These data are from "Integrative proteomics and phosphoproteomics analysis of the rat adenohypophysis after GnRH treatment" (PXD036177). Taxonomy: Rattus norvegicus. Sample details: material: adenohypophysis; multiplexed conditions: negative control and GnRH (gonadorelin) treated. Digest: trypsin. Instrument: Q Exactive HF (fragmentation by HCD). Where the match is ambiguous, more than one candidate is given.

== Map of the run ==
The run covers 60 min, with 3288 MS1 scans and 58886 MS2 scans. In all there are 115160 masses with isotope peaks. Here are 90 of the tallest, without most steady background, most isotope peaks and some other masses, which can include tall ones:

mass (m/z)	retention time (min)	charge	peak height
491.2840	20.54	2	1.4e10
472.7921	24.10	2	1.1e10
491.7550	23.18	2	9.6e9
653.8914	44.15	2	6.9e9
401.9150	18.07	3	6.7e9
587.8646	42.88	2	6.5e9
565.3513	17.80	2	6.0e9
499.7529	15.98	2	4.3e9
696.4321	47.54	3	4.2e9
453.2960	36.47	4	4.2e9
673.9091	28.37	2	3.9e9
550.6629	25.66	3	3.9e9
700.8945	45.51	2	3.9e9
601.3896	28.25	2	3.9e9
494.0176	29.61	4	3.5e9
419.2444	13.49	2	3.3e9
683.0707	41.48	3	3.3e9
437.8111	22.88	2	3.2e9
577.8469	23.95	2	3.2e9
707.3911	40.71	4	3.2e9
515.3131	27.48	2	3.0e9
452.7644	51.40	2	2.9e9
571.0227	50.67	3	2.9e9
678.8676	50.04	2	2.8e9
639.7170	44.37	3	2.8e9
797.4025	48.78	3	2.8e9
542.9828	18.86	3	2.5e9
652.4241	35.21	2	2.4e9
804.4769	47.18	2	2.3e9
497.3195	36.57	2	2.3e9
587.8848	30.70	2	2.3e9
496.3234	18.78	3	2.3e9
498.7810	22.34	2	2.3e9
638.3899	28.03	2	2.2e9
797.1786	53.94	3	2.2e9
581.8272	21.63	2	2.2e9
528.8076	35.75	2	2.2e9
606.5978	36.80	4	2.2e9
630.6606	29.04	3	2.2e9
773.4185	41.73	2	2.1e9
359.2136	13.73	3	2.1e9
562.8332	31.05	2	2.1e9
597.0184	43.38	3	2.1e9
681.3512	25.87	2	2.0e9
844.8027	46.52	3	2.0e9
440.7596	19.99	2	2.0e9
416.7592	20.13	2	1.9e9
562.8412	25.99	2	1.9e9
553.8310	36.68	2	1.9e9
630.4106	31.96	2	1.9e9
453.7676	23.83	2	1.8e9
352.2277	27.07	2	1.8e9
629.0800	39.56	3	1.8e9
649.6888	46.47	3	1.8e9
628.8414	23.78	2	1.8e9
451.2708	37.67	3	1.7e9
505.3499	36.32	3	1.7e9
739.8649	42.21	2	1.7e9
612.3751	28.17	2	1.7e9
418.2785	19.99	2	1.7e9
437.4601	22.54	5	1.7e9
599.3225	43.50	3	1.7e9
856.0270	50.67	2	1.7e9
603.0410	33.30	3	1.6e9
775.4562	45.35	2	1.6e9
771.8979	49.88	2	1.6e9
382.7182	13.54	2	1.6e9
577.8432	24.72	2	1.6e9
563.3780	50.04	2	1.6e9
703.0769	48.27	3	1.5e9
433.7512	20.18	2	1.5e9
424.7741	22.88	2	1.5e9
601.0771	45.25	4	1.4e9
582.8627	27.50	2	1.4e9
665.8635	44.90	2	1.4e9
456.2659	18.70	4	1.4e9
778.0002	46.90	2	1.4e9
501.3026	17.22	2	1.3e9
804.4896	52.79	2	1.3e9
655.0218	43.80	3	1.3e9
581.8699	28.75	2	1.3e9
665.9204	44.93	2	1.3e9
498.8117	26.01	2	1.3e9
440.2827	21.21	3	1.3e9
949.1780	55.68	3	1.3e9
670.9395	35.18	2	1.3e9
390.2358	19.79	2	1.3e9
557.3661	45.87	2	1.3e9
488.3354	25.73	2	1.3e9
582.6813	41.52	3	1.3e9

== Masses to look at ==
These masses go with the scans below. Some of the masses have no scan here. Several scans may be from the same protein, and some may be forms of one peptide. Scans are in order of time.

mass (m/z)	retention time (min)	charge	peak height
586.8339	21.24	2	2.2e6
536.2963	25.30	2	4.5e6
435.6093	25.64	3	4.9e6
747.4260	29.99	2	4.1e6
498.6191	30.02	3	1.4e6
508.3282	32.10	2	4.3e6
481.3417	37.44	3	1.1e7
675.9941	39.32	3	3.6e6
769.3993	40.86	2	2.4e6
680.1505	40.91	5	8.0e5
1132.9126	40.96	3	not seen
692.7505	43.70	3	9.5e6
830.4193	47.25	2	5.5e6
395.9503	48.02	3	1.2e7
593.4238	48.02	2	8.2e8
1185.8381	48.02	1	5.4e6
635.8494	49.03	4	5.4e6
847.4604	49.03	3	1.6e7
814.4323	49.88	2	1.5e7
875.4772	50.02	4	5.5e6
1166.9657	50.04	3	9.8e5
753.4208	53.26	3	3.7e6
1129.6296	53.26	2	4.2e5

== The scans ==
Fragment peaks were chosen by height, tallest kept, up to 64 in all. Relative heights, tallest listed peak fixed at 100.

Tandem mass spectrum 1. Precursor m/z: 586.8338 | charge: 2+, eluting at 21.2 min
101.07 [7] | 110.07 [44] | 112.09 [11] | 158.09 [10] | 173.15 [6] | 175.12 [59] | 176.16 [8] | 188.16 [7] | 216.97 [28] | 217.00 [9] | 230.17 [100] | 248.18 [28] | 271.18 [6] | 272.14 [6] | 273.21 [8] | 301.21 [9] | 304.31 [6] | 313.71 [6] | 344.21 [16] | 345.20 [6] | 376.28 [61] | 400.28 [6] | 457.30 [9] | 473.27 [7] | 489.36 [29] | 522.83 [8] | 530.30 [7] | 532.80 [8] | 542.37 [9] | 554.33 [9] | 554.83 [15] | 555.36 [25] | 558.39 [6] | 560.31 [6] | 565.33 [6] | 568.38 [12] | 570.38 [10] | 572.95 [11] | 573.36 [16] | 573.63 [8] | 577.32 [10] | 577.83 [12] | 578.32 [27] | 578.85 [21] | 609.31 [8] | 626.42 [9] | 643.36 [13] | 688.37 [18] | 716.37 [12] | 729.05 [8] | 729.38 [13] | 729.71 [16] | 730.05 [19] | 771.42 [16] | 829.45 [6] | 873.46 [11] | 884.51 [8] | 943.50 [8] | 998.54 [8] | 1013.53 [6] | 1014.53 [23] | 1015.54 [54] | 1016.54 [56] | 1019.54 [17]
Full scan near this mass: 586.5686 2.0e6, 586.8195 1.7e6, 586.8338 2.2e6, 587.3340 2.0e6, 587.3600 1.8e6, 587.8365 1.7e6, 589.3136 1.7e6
Annotated peaks: 175.12 -> y1 | 530.30 -> y4 | 716.37 -> y6 | 829.45 -> y7 | 344.21 -> b1 | 457.30 -> b2 | 643.36 -> b4 | 771.42 -> b5 | 884.51 -> b6 | 158.09 -> y1-NH3 | 272.14 -> y2-NH3 | 577.83 -> precursor-H2O++ | 578.32 -> precursor-NH3++ | 101.07 -> Imm-Q | 112.09 -> Imm-R-NH3 | 230.17 -> whole tag
Sequences that fit:
- [TMT6plex]-NIGEQLNR (secure, 99%)
From: TRAF family member-associated NFKB activator (Tank, A0A8I6AIS2)

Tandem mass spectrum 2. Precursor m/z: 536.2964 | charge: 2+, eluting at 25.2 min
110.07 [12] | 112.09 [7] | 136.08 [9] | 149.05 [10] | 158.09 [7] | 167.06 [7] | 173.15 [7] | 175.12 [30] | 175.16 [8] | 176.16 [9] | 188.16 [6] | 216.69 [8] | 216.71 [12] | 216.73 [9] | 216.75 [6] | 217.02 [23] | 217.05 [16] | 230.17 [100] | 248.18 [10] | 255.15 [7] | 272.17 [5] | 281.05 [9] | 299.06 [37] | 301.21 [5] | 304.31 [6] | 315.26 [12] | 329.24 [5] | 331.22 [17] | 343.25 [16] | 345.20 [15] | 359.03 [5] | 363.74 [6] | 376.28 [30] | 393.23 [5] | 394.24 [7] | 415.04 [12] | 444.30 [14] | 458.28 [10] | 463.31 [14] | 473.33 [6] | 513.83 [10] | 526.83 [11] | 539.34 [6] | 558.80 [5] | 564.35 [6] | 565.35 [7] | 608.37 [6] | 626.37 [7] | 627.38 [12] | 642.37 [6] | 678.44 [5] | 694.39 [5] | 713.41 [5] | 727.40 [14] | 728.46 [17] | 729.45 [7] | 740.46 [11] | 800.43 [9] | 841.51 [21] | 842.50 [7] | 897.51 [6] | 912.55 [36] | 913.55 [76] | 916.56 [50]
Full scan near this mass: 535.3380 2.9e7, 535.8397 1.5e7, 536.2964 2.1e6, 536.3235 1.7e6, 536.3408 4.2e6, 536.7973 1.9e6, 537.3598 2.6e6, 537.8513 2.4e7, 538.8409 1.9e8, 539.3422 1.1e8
Annotated peaks: no assignments
Sequences that fit: no peptide assigned

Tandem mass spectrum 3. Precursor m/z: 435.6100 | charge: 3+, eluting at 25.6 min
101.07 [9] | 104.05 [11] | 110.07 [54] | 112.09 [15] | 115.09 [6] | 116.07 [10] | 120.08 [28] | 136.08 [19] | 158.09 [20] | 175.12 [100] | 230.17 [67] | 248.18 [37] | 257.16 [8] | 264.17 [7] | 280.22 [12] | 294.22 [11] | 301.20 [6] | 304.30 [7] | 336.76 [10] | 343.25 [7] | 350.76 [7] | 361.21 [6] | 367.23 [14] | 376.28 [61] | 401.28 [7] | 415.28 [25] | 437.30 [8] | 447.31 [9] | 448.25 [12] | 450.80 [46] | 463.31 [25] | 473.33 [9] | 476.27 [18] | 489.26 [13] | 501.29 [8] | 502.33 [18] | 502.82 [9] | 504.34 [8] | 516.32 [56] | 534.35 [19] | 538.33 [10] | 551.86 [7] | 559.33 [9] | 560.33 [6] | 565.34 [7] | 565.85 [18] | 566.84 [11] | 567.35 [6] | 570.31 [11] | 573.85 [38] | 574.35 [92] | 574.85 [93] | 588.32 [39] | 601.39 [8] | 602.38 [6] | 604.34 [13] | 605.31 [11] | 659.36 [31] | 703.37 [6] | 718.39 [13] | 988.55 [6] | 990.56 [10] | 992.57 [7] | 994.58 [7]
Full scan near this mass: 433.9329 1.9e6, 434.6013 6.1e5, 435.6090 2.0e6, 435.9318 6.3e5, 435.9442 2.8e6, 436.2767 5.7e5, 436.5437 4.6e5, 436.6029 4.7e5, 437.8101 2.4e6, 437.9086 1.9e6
Annotated peaks: 175.12 -> y1 | 476.27 -> y4 | 605.31 -> y5 | 718.39 -> y6 | 294.22 -> b1++ | 350.76 -> b2++ | 415.28 -> b3++ | 450.80 -> b4++ | 516.32 -> b5++ | 565.85 -> b6++ | 158.09 -> y1-NH3 | 257.16 -> y2-NH3 | 104.05 -> Imm-M | 112.09 -> Imm-R-NH3 | 230.17 -> whole tag
Sequences that fit:
- [TMT6plex]-K[TMT6plex]IEAMVR (secure, 99%)
From: WD repeat-containing protein 19 (Wdr19, F1LV01)

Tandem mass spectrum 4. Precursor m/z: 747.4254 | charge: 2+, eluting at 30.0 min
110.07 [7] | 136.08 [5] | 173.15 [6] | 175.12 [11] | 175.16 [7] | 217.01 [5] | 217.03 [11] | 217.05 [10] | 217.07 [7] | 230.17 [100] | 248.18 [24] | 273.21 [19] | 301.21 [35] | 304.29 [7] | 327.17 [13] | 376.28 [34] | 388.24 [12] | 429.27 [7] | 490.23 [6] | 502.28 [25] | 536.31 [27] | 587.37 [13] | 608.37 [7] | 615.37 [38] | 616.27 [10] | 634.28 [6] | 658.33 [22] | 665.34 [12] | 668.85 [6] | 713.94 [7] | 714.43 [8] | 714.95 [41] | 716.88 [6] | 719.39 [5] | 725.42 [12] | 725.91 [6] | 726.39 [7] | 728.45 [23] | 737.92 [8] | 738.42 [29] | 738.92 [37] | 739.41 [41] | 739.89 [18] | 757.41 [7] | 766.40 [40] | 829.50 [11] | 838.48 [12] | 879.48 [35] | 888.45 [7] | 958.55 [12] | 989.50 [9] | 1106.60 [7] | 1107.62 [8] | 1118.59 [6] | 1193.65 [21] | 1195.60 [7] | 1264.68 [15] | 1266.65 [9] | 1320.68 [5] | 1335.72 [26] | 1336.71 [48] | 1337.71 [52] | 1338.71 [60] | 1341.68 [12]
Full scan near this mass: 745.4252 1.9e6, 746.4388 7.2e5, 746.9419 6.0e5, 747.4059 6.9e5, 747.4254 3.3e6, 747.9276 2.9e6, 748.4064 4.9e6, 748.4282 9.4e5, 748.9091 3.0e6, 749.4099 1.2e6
Annotated peaks: 376.28 -> y1 | 536.31 -> y2 | 766.40 -> y4 | 879.48 -> y5 | 1106.60 -> y7 | 1193.65 -> y8 | 301.21 -> b1 | 388.24 -> b2 | 502.28 -> b3 | 615.37 -> b4 | 728.45 -> b5 | 829.50 -> b6 | 958.55 -> b7 | 273.21 -> a1 | 738.42 -> precursor-H2O++ | 738.92 -> precursor-NH3++ | 230.17 -> whole tag | 739.41 -> precursor-NH3++ 13C
Sequences that fit:
- [TMT6plex]-ASNIITEC[Carbamidomethyl]K[TMT6plex] (secure, 99%)
From: Serine/threonine-protein kinase MRCK alpha (Cdc42bpa, O54874)
Another precursor seems to contribute: [TMT6plex]-AQNDVMTMK[TMT6plex] (2+, m/z 748.41): 429.27 -> b2 | 658.33 -> b4 | 757.41 -> b5 | 838.48 -> y5 | 888.45 -> b6 | 1195.60 -> y8

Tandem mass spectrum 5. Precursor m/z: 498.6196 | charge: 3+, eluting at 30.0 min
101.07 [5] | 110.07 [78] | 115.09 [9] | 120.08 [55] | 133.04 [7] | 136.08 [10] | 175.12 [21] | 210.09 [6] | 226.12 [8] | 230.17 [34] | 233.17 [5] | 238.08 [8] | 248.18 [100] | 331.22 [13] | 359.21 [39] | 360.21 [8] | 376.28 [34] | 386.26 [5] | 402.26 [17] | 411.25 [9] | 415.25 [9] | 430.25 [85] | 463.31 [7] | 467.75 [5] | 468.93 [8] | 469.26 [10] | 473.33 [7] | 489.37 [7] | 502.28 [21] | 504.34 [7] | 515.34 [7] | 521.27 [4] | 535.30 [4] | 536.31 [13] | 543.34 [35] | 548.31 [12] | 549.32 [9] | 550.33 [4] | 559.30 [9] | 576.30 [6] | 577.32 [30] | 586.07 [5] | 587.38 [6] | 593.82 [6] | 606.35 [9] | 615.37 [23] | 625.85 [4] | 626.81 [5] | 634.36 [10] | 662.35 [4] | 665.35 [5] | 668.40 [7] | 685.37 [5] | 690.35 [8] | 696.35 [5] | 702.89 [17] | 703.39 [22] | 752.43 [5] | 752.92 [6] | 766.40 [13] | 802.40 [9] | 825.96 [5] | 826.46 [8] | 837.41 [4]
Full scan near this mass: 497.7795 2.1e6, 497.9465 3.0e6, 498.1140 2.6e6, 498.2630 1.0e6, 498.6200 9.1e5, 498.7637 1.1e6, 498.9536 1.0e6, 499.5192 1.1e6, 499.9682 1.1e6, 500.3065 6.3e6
Same neutral mass as scan 4, in a different charge state and at about the same time. The peaks in common include scan 4's b3, b4, y1, y2 and y4.
Annotated peaks: 376.28 -> y1 | 536.31 -> y2 | 665.35 -> y3 | 766.40 -> y4 | 502.28 -> b3 | 615.37 -> b4 | 133.04 -> Imm-C(cam) | 230.17 -> whole tag
Sequences that fit:
- [TMT6plex]-ASNIITEC[Carbamidomethyl]K[TMT6plex] (probable, 90%)
From: Serine/threonine-protein kinase MRCK alpha (Cdc42bpa, O54874)
Another precursor seems to contribute: [TMT6plex]-EAFPQFLADGHHHVR (4+, m/z 498.26): 175.12 -> y1 | 411.25 -> y3 | 430.25 -> b2 | 548.31 -> y4 | 577.32 -> b3 | 685.37 -> y5

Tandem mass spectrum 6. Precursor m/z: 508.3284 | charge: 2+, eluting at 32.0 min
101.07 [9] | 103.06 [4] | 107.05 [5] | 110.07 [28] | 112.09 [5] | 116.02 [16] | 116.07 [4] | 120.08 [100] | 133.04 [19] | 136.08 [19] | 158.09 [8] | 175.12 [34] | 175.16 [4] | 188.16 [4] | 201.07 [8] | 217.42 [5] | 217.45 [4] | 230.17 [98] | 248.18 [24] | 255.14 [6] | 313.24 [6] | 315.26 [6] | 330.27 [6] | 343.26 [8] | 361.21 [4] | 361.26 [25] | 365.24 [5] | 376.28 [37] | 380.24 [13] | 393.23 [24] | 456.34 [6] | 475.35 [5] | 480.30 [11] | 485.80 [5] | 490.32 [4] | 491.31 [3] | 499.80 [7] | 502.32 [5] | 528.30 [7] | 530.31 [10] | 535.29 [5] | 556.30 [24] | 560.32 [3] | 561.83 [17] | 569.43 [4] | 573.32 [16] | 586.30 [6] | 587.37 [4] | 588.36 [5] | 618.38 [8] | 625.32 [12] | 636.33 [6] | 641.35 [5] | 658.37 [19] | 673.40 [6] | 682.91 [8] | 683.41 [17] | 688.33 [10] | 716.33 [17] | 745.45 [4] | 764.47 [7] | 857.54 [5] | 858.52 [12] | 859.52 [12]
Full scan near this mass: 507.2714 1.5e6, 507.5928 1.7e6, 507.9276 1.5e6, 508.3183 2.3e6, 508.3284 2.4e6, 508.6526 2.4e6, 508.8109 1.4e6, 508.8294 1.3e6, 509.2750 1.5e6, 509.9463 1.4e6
Annotated peaks: 175.12 -> y1 | 560.32 -> y5 | 673.40 -> y6 | 343.26 -> b1 | 456.34 -> b2 | 569.43 -> b3 | 158.09 -> y1-NH3 | 315.26 -> a1 | 101.07 -> Imm-Q | 112.09 -> Imm-R-NH3 | 230.17 -> whole tag
Sequences that fit:
- [TMT6plex]-ILLGQSR (uncertain, 45%)
- [TMT6plex]-LLLTNGR (uncertain, 45%)
Another sequence also explains some of the peaks.
From: NEDD4-binding protein 2-like 2 (N4bp2l2, Q66H65), if the peptide is right

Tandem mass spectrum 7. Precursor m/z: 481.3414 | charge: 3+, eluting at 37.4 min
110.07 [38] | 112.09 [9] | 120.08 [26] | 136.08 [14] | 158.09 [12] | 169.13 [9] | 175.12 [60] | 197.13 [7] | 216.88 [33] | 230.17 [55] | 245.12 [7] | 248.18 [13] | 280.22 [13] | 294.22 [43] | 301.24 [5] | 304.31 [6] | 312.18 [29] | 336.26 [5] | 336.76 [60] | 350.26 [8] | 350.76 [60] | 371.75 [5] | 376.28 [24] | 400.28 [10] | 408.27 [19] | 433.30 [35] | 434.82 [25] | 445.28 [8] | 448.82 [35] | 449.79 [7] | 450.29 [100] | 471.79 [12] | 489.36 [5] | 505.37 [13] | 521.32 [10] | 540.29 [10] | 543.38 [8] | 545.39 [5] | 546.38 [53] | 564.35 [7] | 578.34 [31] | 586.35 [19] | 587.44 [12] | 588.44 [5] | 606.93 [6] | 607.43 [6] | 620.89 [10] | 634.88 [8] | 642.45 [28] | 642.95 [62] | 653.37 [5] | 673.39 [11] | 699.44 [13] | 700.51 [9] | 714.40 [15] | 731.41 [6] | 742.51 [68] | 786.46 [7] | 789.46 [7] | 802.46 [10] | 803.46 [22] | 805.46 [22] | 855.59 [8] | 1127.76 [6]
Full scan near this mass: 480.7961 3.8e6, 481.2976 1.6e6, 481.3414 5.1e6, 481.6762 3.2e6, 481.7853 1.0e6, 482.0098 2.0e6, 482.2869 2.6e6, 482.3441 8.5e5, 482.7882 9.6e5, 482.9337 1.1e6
Annotated peaks: 376.28 -> y1 | 433.30 -> y2 | 546.38 -> y3 | 742.51 -> y5 | 371.75 -> y5++ | 855.59 -> y6 | 294.22 -> b1++ | 700.51 -> b2 | 350.76 -> b2++ | 448.82 -> b4++ | 505.37 -> b5++ | 230.17 -> whole tag
Sequences that fit:
- [TMT6plex]-K[TMT6plex]IPVLGK[TMT6plex] (probable, 95%)
From: WD repeat-containing protein 19 (Wdr19, F1LV01)

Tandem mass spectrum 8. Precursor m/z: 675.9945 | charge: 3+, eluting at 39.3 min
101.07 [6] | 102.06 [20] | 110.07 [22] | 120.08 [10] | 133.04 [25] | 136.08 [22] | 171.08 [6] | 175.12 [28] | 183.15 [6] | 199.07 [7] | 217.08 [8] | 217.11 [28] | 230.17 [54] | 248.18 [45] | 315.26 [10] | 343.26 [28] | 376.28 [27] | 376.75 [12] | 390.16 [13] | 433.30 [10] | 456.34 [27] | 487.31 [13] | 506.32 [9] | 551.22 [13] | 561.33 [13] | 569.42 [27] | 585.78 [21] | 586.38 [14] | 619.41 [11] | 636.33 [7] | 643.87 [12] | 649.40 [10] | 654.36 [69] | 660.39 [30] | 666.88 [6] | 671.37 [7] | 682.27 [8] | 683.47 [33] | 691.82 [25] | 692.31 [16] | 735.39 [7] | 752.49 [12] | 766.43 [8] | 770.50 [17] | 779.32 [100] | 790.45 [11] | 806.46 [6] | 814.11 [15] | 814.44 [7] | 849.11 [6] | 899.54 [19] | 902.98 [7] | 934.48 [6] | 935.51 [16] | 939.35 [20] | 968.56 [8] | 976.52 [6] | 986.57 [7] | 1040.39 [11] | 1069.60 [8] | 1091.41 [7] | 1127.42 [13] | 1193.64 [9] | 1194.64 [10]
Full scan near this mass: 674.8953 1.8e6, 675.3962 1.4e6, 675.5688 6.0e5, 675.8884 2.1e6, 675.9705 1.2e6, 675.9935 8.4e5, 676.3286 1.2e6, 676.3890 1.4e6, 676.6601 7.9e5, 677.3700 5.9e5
Annotated peaks: 175.12 -> y1 | 551.22 -> y4 | 682.27 -> y5 | 779.32 -> y6 | 390.16 -> y6++ | 939.35 -> y7 | 1040.39 -> y8 | 1127.42 -> y9 | 343.26 -> b1 | 456.34 -> b2 | 569.42 -> b3 | 683.47 -> b4 | 770.50 -> b5 | 899.54 -> b6 | 986.57 -> b7 | 752.49 -> b5-H2O | 968.56 -> b7-H2O | 1069.60 -> b8-H2O | 315.26 -> a1 | 102.06 -> Imm-E | 133.04 -> Imm-C(cam) | 230.17 -> whole tag
Sequences that fit:
- [TMT6plex]-ILLNSESTC[Carbamidomethyl]PMC[Carbamidomethyl]SER (secure, 99%)
From: WD repeat-containing protein 19 (Wdr19, F1LV01)

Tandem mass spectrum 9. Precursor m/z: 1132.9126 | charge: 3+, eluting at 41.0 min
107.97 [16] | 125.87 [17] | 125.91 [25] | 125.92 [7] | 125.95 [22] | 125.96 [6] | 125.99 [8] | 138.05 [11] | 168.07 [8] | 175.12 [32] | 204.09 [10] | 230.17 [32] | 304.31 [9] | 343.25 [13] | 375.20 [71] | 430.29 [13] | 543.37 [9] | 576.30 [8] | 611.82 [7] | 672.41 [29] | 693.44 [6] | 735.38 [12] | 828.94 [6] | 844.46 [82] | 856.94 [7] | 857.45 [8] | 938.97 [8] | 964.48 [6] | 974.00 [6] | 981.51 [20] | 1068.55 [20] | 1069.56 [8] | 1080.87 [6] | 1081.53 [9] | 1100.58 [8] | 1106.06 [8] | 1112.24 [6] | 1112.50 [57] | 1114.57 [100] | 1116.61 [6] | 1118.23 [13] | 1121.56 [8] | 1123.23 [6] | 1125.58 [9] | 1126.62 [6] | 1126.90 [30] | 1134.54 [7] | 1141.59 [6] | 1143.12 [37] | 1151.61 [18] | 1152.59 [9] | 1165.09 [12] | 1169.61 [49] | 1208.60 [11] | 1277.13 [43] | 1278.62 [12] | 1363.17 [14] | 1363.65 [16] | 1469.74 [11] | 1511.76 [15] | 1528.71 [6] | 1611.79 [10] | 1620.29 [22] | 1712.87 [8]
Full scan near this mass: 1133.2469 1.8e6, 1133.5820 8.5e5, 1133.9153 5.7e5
Annotated peaks: 175.12 -> y1 | 375.20 -> y3 | 1112.50 -> y9 | 1469.74 -> y10 | 735.38 -> y10++ | 1712.87 -> y13 | 856.94 -> y13++ | 974.00 -> y15++ | 1114.57 -> y18++ | 1165.09 -> y19++ | 1208.60 -> y20++ | 1277.13 -> y21++ | 1363.17 -> y23++ | 343.25 -> b1 | 430.29 -> b2 | 543.37 -> b3 | 672.41 -> b4 | 844.46 -> b6 | 981.51 -> b7 | 1068.55 -> b8 | 1169.61 -> b9 | 964.48 -> b17++ | 1143.12 -> b18++ | 1511.76 -> b24++ | 1611.79 -> b26++ | 1106.06 -> y18-NH3++ | 1151.61 -> b9-H2O | 576.30 -> b9-H2O++ | 1126.90 -> precursor-H2O+++ | 230.17 -> whole tag | 857.45 -> y13++ 13C
Sequences that fit:
- [TMT6plex]-LSLEGDHSTPPSAYGSVK[TMT6plex]PYTNFDAER (secure, 99%)
From: Annexin A2 (Anxa2, Q07936)

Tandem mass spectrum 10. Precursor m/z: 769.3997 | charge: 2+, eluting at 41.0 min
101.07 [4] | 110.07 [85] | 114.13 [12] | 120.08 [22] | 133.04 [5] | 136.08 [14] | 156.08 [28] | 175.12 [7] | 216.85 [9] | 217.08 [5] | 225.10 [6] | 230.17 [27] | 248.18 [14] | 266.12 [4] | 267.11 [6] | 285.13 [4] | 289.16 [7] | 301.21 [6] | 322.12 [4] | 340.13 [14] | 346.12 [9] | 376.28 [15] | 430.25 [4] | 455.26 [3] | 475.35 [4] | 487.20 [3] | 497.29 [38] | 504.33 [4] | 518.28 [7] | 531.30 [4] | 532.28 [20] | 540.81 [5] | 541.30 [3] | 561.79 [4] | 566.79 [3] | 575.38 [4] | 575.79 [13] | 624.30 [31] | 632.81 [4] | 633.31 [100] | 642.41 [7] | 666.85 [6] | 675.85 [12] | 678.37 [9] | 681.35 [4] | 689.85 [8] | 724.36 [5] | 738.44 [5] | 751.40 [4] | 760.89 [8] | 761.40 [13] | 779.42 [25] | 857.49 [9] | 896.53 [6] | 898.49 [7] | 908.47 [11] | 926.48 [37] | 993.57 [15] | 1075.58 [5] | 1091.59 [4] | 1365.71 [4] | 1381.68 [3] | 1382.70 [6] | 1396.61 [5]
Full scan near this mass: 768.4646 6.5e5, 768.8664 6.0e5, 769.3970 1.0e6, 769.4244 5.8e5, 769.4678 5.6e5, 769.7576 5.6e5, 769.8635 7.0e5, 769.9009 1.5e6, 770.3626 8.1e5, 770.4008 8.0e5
Annotated peaks: 156.08 -> y1 | 301.21 -> b1 | 642.41 -> b4 | 857.49 -> b6 | 1091.59 -> b8 | 266.12 -> y2-H2O | 267.11 -> y2-NH3 | 1365.71 -> b10-NH3 | 760.89 -> precursor-NH3++ | 101.07 -> Imm-Q | 110.07 -> Imm-H | 120.08 -> Imm-F | 136.08 -> Imm-Y | 230.17 -> whole tag
Sequences that fit:
- [TMT6plex]-ALLDSQFSYQH (uncertain, 50%)
- something else (uncertain, 50%)
From: Eukaryotic translation initiation factor 3 subunit H (Eif3h, Q6P9U8), if the peptide is right

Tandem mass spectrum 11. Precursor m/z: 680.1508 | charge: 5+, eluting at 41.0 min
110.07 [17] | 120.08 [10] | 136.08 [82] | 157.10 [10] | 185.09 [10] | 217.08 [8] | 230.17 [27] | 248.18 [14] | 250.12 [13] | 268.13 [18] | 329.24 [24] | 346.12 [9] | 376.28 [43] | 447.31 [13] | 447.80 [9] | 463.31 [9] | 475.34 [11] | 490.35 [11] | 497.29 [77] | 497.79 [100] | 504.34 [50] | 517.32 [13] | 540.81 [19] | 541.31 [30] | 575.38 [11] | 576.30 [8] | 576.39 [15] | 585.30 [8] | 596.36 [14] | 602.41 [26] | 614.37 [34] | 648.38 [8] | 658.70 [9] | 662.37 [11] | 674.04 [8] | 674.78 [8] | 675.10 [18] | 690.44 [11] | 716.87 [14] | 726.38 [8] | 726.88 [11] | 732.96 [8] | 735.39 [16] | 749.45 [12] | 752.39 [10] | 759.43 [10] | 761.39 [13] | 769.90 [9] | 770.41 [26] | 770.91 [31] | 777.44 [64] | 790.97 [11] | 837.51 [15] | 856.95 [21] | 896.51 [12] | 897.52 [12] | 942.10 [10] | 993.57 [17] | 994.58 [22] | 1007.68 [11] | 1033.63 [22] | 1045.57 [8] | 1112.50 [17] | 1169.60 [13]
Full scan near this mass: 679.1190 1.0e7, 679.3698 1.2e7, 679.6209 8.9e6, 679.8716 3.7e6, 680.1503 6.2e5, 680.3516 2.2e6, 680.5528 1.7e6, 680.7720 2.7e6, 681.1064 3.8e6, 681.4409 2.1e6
The same neutral mass as scan 9, in a different charge state and at about the same time. Recurring here: that scan's b9, y9, y10++ and y13++.
Annotated peaks: 1112.50 -> y9 | 735.39 -> y10++ | 856.95 -> y13++ | 1169.60 -> b9 | 585.30 -> b9++ | 761.39 -> b13++ | 726.38 -> y10-H2O++ | 576.30 -> b9-H2O++ | 716.87 -> b12-H2O++ | 752.39 -> b13-H2O++ | 110.07 -> Imm-H | 120.08 -> Imm-F | 136.08 -> Imm-Y | 230.17 -> whole tag | 726.88 -> y10-H2O++ 13C
Sequences that fit:
- [TMT6plex]-LSLEGDHSTPPSAYGSVK[TMT6plex]PYTNFDAER (uncertain, 60%)
- something else (uncertain, 40%)
From: Annexin A2 (Anxa2, Q07936), if the peptide is right
Another precursor seems to contribute: [TMT6plex]-K[TMT6plex]HLGLPVFNTVK[TMT6plex] (3+, m/z 680.77): 376.28 -> y1 | 475.34 -> y2 | 576.39 -> y3 | 690.44 -> y4 | 837.51 -> y5 | 1007.68 -> b5 | 1033.63 -> y7

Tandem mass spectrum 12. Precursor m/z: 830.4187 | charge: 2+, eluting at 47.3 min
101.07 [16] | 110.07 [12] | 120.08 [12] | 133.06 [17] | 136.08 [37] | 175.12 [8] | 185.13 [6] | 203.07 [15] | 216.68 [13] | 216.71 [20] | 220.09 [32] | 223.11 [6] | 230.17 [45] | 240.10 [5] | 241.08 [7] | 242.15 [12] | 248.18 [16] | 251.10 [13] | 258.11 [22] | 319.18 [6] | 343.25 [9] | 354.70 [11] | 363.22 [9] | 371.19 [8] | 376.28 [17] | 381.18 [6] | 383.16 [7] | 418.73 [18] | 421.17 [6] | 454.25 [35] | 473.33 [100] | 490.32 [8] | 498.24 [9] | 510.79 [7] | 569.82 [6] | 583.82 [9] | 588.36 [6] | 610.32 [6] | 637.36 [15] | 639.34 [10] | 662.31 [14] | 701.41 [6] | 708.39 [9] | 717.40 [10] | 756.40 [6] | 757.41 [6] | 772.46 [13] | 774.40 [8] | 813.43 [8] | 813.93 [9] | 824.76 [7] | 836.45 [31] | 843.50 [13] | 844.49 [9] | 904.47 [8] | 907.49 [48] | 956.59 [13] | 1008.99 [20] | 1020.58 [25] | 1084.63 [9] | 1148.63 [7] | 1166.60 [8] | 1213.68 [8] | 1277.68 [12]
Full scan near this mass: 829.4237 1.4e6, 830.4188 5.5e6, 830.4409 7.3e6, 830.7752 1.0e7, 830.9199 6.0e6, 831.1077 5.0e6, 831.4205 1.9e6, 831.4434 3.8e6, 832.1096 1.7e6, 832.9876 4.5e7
Annotated peaks: 133.06 -> y1 | 220.09 -> y2 | 383.16 -> y3 | 343.25 -> b1 | 490.32 -> b2 | 637.36 -> b3 | 708.39 -> b4 | 836.45 -> b5 | 907.49 -> b6 | 1020.58 -> b7 | 1148.63 -> b8 | 1277.68 -> b9 | 203.07 -> y2-NH3 | 772.46 -> b5-CH4SO | 1084.63 -> b8-CH4SO | 1213.68 -> b9-CH4SO | 371.19 -> internal LQE | 421.17 -> internal QEY | 101.07 -> Imm-Q | 120.08 -> Imm-F | 136.08 -> Imm-Y | 230.17 -> whole tag
Sequences that fit:
- [TMT6plex]-LFM[Oxidation]AQALQEYSN (secure, 99%)
From: Eukaryotic translation initiation factor 3 subunit H (Eif3h, Q6P9U8)

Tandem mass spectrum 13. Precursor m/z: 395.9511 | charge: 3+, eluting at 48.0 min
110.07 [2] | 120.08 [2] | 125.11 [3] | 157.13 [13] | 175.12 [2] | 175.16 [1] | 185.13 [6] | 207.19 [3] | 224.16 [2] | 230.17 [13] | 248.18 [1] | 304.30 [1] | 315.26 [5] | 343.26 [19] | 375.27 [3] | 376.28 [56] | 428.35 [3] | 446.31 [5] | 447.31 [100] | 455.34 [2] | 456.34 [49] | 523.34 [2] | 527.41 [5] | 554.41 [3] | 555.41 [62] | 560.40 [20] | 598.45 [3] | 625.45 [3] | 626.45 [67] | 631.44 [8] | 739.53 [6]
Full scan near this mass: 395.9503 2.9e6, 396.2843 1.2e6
Annotated peaks: 376.28 -> y1 | 447.31 -> y2 | 224.16 -> y2++ | 560.40 -> y3 | 631.44 -> y4 | 343.26 -> b1 | 456.34 -> b2 | 555.41 -> b3 | 626.45 -> b4 | 739.53 -> b5 | 315.26 -> a1 | 428.35 -> a2 | 527.41 -> a3 | 598.45 -> a4 | 157.13 -> internal AL-CO | 185.13 -> internal AL | 230.17 -> whole tag
Sequences that fit:
- [TMT6plex]-LLVALAK[TMT6plex] (secure, 99%)
From: Annexin A2 (Anxa2, Q07936)

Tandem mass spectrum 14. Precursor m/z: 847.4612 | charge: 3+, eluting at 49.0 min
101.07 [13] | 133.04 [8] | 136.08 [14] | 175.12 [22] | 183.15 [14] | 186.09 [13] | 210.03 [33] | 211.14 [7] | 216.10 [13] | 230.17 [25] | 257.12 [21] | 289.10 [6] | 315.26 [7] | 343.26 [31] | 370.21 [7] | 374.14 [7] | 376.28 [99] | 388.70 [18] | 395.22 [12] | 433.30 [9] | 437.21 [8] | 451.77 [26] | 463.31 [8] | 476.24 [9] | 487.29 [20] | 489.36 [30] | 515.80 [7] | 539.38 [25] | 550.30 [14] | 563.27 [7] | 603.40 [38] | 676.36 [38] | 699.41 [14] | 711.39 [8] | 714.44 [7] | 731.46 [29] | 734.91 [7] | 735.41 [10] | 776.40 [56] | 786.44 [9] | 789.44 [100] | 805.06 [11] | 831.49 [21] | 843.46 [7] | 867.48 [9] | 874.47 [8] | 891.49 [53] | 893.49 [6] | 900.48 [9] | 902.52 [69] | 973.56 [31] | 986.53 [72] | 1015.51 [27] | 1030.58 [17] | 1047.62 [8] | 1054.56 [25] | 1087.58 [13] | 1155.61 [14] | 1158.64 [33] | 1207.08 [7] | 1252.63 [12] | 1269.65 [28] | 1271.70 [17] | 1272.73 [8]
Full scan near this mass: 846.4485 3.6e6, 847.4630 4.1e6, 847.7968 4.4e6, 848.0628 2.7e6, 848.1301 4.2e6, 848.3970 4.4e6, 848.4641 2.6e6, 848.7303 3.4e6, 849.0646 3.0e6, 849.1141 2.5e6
Annotated peaks: 376.28 -> y1 | 489.36 -> y2 | 603.40 -> y3 | 731.46 -> y4 | 891.49 -> y5 | 1054.56 -> y6 | 1155.61 -> y7 | 1269.65 -> y8 | 476.24 -> b2 | 563.27 -> b3 | 676.36 -> b4 | 789.44 -> b5 | 902.52 -> b6 | 973.56 -> b7 | 1030.58 -> b8 | 1158.64 -> b9 | 714.44 -> y4-NH3 | 874.47 -> y5-NH3 | 1252.63 -> y8-NH3 | 186.09 -> internal GQ | 216.10 -> internal NT | 257.12 -> internal AGQ | 289.10 -> internal C[Carbamidomethyl]Q | 370.21 -> internal IAGQ | 101.07 -> Imm-Q | 133.04 -> Imm-C(cam) | 136.08 -> Imm-Y | 230.17 -> whole tag
Sequences that fit:
- [TMT6plex]-MDSLLIAGQINTYC[Carbamidomethyl]QNIK[TMT6plex] (secure, 99%)
From: Eukaryotic translation initiation factor 3 subunit H (Eif3h, Q6P9U8)

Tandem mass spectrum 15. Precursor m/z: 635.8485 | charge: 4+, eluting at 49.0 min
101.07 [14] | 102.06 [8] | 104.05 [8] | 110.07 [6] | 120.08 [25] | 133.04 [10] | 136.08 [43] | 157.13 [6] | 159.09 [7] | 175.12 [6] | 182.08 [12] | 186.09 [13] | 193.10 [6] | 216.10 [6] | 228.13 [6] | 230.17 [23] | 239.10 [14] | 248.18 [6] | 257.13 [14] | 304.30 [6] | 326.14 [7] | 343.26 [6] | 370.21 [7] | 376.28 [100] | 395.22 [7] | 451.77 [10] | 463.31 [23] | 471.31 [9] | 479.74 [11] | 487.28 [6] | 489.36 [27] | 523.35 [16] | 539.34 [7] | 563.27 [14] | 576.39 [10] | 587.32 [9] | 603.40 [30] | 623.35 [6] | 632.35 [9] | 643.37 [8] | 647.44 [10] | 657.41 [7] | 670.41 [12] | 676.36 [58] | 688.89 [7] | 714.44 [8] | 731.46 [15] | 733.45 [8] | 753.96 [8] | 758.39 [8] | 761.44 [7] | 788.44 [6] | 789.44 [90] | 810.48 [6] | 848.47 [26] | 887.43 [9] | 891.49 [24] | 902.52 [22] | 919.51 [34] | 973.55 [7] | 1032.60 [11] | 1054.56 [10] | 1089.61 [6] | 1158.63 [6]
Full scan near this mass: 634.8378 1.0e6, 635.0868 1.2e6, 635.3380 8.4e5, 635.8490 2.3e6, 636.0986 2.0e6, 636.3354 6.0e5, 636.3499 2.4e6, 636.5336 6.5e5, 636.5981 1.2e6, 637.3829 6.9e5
Same neutral mass as scan 14, in a different charge state and at about the same time. Recurring here: that scan's b5, b6, y1, y2, y3, y4, y5 and y6.
Annotated peaks: 376.28 -> y1 | 489.36 -> y2 | 603.40 -> y3 | 731.46 -> y4 | 891.49 -> y5 | 1054.56 -> y6 | 563.27 -> b3 | 676.36 -> b4 | 789.44 -> b5 | 902.52 -> b6 | 714.44 -> y4-NH3 | 761.44 -> a5 | 186.09 -> internal GQ | 216.10 -> internal NT | 228.13 -> internal IN | 257.13 -> internal AGQ | 370.21 -> internal IAGQ | 101.07 -> Imm-Q | 104.05 -> Imm-M | 133.04 -> Imm-C(cam) | 136.08 -> Imm-Y | 230.17 -> whole tag
Sequences that fit:
- [TMT6plex]-MDSLLIAGQINTYC[Carbamidomethyl]QNIK[TMT6plex] (secure, 99%)
From: Eukaryotic translation initiation factor 3 subunit H (Eif3h, Q6P9U8)

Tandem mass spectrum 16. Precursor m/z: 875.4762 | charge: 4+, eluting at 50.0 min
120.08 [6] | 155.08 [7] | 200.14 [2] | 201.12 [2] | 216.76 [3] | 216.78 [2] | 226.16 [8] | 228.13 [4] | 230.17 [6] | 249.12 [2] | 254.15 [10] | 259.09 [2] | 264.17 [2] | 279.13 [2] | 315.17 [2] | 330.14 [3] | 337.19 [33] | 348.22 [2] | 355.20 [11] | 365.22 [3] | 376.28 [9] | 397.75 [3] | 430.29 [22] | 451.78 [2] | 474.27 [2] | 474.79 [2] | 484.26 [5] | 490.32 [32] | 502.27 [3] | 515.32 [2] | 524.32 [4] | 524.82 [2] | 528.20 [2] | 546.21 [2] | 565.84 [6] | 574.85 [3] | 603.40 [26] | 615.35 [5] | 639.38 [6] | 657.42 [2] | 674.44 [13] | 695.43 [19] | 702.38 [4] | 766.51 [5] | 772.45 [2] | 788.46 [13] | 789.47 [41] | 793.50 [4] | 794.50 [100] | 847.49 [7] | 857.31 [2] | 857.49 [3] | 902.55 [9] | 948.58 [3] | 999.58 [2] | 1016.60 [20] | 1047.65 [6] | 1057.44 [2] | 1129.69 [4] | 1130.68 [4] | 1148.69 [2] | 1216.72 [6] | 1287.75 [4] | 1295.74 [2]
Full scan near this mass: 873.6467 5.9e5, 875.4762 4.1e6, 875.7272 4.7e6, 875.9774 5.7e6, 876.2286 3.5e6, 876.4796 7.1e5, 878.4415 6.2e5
Annotated peaks: 376.28 -> y1 | 490.32 -> y2 | 603.40 -> y3 | 674.44 -> y4 | 789.47 -> y5 | 902.55 -> y6 | 451.78 -> y6++ | 1016.60 -> y7 | 1129.69 -> y8 | 1216.72 -> y9 | 1287.75 -> y10 | 430.29 -> b2 | 695.43 -> b5 | 794.50 -> b6 | 948.58 -> b8 | 1047.65 -> b9 | 1148.69 -> b10 | 657.42 -> y4-NH3 | 999.58 -> y7-NH3 | 1130.68 -> b10-H2O | 766.51 -> a6 | 155.08 -> internal PG | 200.14 -> internal IN-CO | 201.12 -> internal VT | 228.13 -> internal IN | 249.12 -> internal TF | 254.15 -> internal VPG | 259.09 -> internal EE | 315.17 -> internal SIN | 355.20 -> internal PGVT | 365.22 -> internal VPPA | 502.27 -> internal PGVTF | 615.35 -> internal PGVTFL | 120.08 -> Imm-F | 230.17 -> whole tag
Sequences that fit:
- [TMT6plex]-TVPPAVPGVTFLSGGQSEEEASINLN[Deamidated]AINK[TMT6plex] (secure, 99%)
From: Fructose-bisphosphate aldolase A (Aldoa, P05065)

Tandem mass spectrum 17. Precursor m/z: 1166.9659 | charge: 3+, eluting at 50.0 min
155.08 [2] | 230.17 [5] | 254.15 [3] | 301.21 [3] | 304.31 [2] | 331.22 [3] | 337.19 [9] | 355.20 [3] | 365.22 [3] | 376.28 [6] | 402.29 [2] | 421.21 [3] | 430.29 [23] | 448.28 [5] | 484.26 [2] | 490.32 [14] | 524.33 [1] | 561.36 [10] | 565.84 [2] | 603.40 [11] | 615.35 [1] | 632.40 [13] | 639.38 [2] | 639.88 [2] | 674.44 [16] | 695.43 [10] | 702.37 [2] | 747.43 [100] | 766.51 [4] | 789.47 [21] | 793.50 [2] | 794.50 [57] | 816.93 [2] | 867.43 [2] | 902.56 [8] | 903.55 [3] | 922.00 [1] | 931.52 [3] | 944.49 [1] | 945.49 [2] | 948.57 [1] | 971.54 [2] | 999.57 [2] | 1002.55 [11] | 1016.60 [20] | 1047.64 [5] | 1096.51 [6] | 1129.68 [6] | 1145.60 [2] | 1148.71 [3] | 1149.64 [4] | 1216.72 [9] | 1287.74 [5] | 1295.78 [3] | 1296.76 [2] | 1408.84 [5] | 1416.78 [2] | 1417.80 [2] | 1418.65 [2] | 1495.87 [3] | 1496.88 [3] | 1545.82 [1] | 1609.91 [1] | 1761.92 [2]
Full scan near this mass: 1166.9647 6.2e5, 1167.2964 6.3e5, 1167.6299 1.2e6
Same neutral mass as scan 16, at another charge and at about the same time. The peaks in common include that scan's y3, y4, y5, y6, y7, y8, y9 and y10.
Annotated peaks: 376.28 -> y1 | 490.32 -> y2 | 603.40 -> y3 | 674.44 -> y4 | 789.47 -> y5 | 902.56 -> y6 | 1016.60 -> y7 | 1129.68 -> y8 | 1216.72 -> y9 | 1287.74 -> y10 | 1416.78 -> y11 | 1545.82 -> y12 | 1761.92 -> y14 | 945.49 -> y15++ | 331.22 -> b1 | 430.29 -> b2 | 695.43 -> b5 | 794.50 -> b6 | 948.57 -> b8 | 1047.64 -> b9 | 1148.71 -> b10 | 1295.78 -> b11 | 1408.84 -> b12 | 1495.87 -> b13 | 1609.91 -> b15 | 999.57 -> y7-NH3 | 402.29 -> a2 | 766.51 -> a6 | 155.08 -> internal PG | 254.15 -> internal VPG | 355.20 -> internal PGVT | 365.22 -> internal VPPA | 615.35 -> internal PGVTFL | 230.17 -> whole tag | 1496.88 -> b13 13C
Sequences that fit:
- [TMT6plex]-TVPPAVPGVTFLSGGQSEEEASINLN[Deamidated]AINK[TMT6plex] (secure, 99%)
From: Fructose-bisphosphate aldolase A (Aldoa, P05065)

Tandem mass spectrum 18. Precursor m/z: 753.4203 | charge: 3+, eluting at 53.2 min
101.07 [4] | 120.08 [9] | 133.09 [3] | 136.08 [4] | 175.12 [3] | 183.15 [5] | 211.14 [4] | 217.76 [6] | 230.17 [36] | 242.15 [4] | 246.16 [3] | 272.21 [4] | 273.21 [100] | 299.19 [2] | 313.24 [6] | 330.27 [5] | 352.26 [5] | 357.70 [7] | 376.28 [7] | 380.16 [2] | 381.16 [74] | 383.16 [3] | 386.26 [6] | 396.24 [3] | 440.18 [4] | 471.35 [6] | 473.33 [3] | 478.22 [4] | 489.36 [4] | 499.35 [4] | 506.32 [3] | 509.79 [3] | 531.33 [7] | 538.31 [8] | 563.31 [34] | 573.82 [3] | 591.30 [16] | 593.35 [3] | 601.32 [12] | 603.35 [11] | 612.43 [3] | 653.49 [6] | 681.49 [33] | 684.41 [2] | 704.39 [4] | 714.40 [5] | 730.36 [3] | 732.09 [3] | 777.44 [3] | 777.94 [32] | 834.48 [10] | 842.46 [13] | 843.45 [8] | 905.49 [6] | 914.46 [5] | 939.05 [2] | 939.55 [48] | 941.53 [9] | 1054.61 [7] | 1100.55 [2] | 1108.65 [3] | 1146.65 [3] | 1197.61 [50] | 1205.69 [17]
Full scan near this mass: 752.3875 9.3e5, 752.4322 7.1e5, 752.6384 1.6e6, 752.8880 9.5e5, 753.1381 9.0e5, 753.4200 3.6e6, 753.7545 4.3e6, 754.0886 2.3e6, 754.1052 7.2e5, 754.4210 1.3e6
Annotated peaks: 175.12 -> y1 | 730.36 -> y6 | 1100.55 -> y9 | 1197.61 -> y10 | 777.94 -> y11++ | 834.48 -> y12++ | 939.55 -> y14++ | 381.16 -> b1 | 478.22 -> b2 | 591.30 -> b3 | 704.39 -> b4 | 531.33 -> b5++ | 563.31 -> a3 | 183.15 -> internal PL-CO | 211.14 -> internal PL | 471.35 -> internal LK[TMT6plex] | 681.49 -> internal PLLK[TMT6plex] | 120.08 -> Imm-F | 136.08 -> Imm-Y | 230.17 -> whole tag
Sequences that fit:
- [TMT6plex]-C[Trioxidation]PLLK[TMT6plex]PWALTFSYGR (probable, 90%)
From: Fructose-bisphosphate aldolase A (Aldoa, P05065)

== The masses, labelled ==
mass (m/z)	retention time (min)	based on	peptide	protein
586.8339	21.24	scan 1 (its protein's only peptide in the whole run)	[TMT6plex]-NIGEQLNR	Tank (rests on one peptide)
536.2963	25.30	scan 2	unknown	-
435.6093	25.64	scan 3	[TMT6plex]-K[TMT6plex]IEAMVR	Wdr19
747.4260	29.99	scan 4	[TMT6plex]-ASNIITEC[Carbamidomethyl]K[TMT6plex]	Cdc42bpa
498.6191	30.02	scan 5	[TMT6plex]-ASNIITEC[Carbamidomethyl]K[TMT6plex]	Cdc42bpa
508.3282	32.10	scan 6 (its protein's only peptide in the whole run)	[TMT6plex]-ILLGQSR (only a guess)	N4bp2l2, if the peptide is right (rests on one peptide)
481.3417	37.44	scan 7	[TMT6plex]-K[TMT6plex]IPVLGK[TMT6plex]	Wdr19
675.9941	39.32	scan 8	[TMT6plex]-ILLNSESTC[Carbamidomethyl]PMC[Carbamidomethyl]SER	Wdr19
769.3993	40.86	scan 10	[TMT6plex]-ALLDSQFSYQH (only a guess)	Eif3h, if the peptide is right
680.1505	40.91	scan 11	[TMT6plex]-LSLEGDHSTPPSAYGSVK[TMT6plex]PYTNFDAER (uncertain)	Anxa2, if the peptide is right
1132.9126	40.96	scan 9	[TMT6plex]-LSLEGDHSTPPSAYGSVK[TMT6plex]PYTNFDAER	Anxa2
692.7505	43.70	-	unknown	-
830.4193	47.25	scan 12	[TMT6plex]-LFM[Oxidation]AQALQEYSN	Eif3h
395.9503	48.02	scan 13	[TMT6plex]-LLVALAK[TMT6plex]	Anxa2
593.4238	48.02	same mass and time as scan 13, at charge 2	[TMT6plex]-LLVALAK[TMT6plex]	Anxa2
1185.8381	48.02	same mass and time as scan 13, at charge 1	[TMT6plex]-LLVALAK[TMT6plex]	Anxa2
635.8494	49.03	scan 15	[TMT6plex]-MDSLLIAGQINTYC[Carbamidomethyl]QNIK[TMT6plex]	Eif3h
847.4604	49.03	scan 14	[TMT6plex]-MDSLLIAGQINTYC[Carbamidomethyl]QNIK[TMT6plex]	Eif3h
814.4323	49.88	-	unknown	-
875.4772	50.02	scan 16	[TMT6plex]-TVPPAVPGVTFLSGGQSEEEASINLN[Deamidated]AINK[TMT6plex]	Aldoa
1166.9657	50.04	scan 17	[TMT6plex]-TVPPAVPGVTFLSGGQSEEEASINLN[Deamidated]AINK[TMT6plex]	Aldoa
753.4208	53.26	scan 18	[TMT6plex]-C[Trioxidation]PLLK[TMT6plex]PWALTFSYGR	Aldoa
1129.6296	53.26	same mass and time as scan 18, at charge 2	[TMT6plex]-C[Trioxidation]PLLK[TMT6plex]PWALTFSYGR	Aldoa

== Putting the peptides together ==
- Scans 3, 7 and 8: 3 peptides of WD repeat-containing protein 19 (Wdr19, F1LV01). These scans cover residues 131-137, 1233-1239 and 1306-1320 of its 1341 residues.
- Scans 9 and 13: 2 peptides of Annexin A2 (Anxa2, Q07936). These scans cover residues 11-37 and 170-176 of its 339 residues. Scan 11 may belong here too.
- Scans 12, 14 and 15: 2 peptides of Eukaryotic translation initiation factor 3 subunit H (Eif3h, Q6P9U8). These scans cover residues 314-331 and 341-352 of its 352 residues. Scan 10 may belong here too.
- Scans 16, 17 and 18: 2 peptides of Fructose-bisphosphate aldolase A (Aldoa, P05065). These scans cover residues 260-304 of its 364 residues.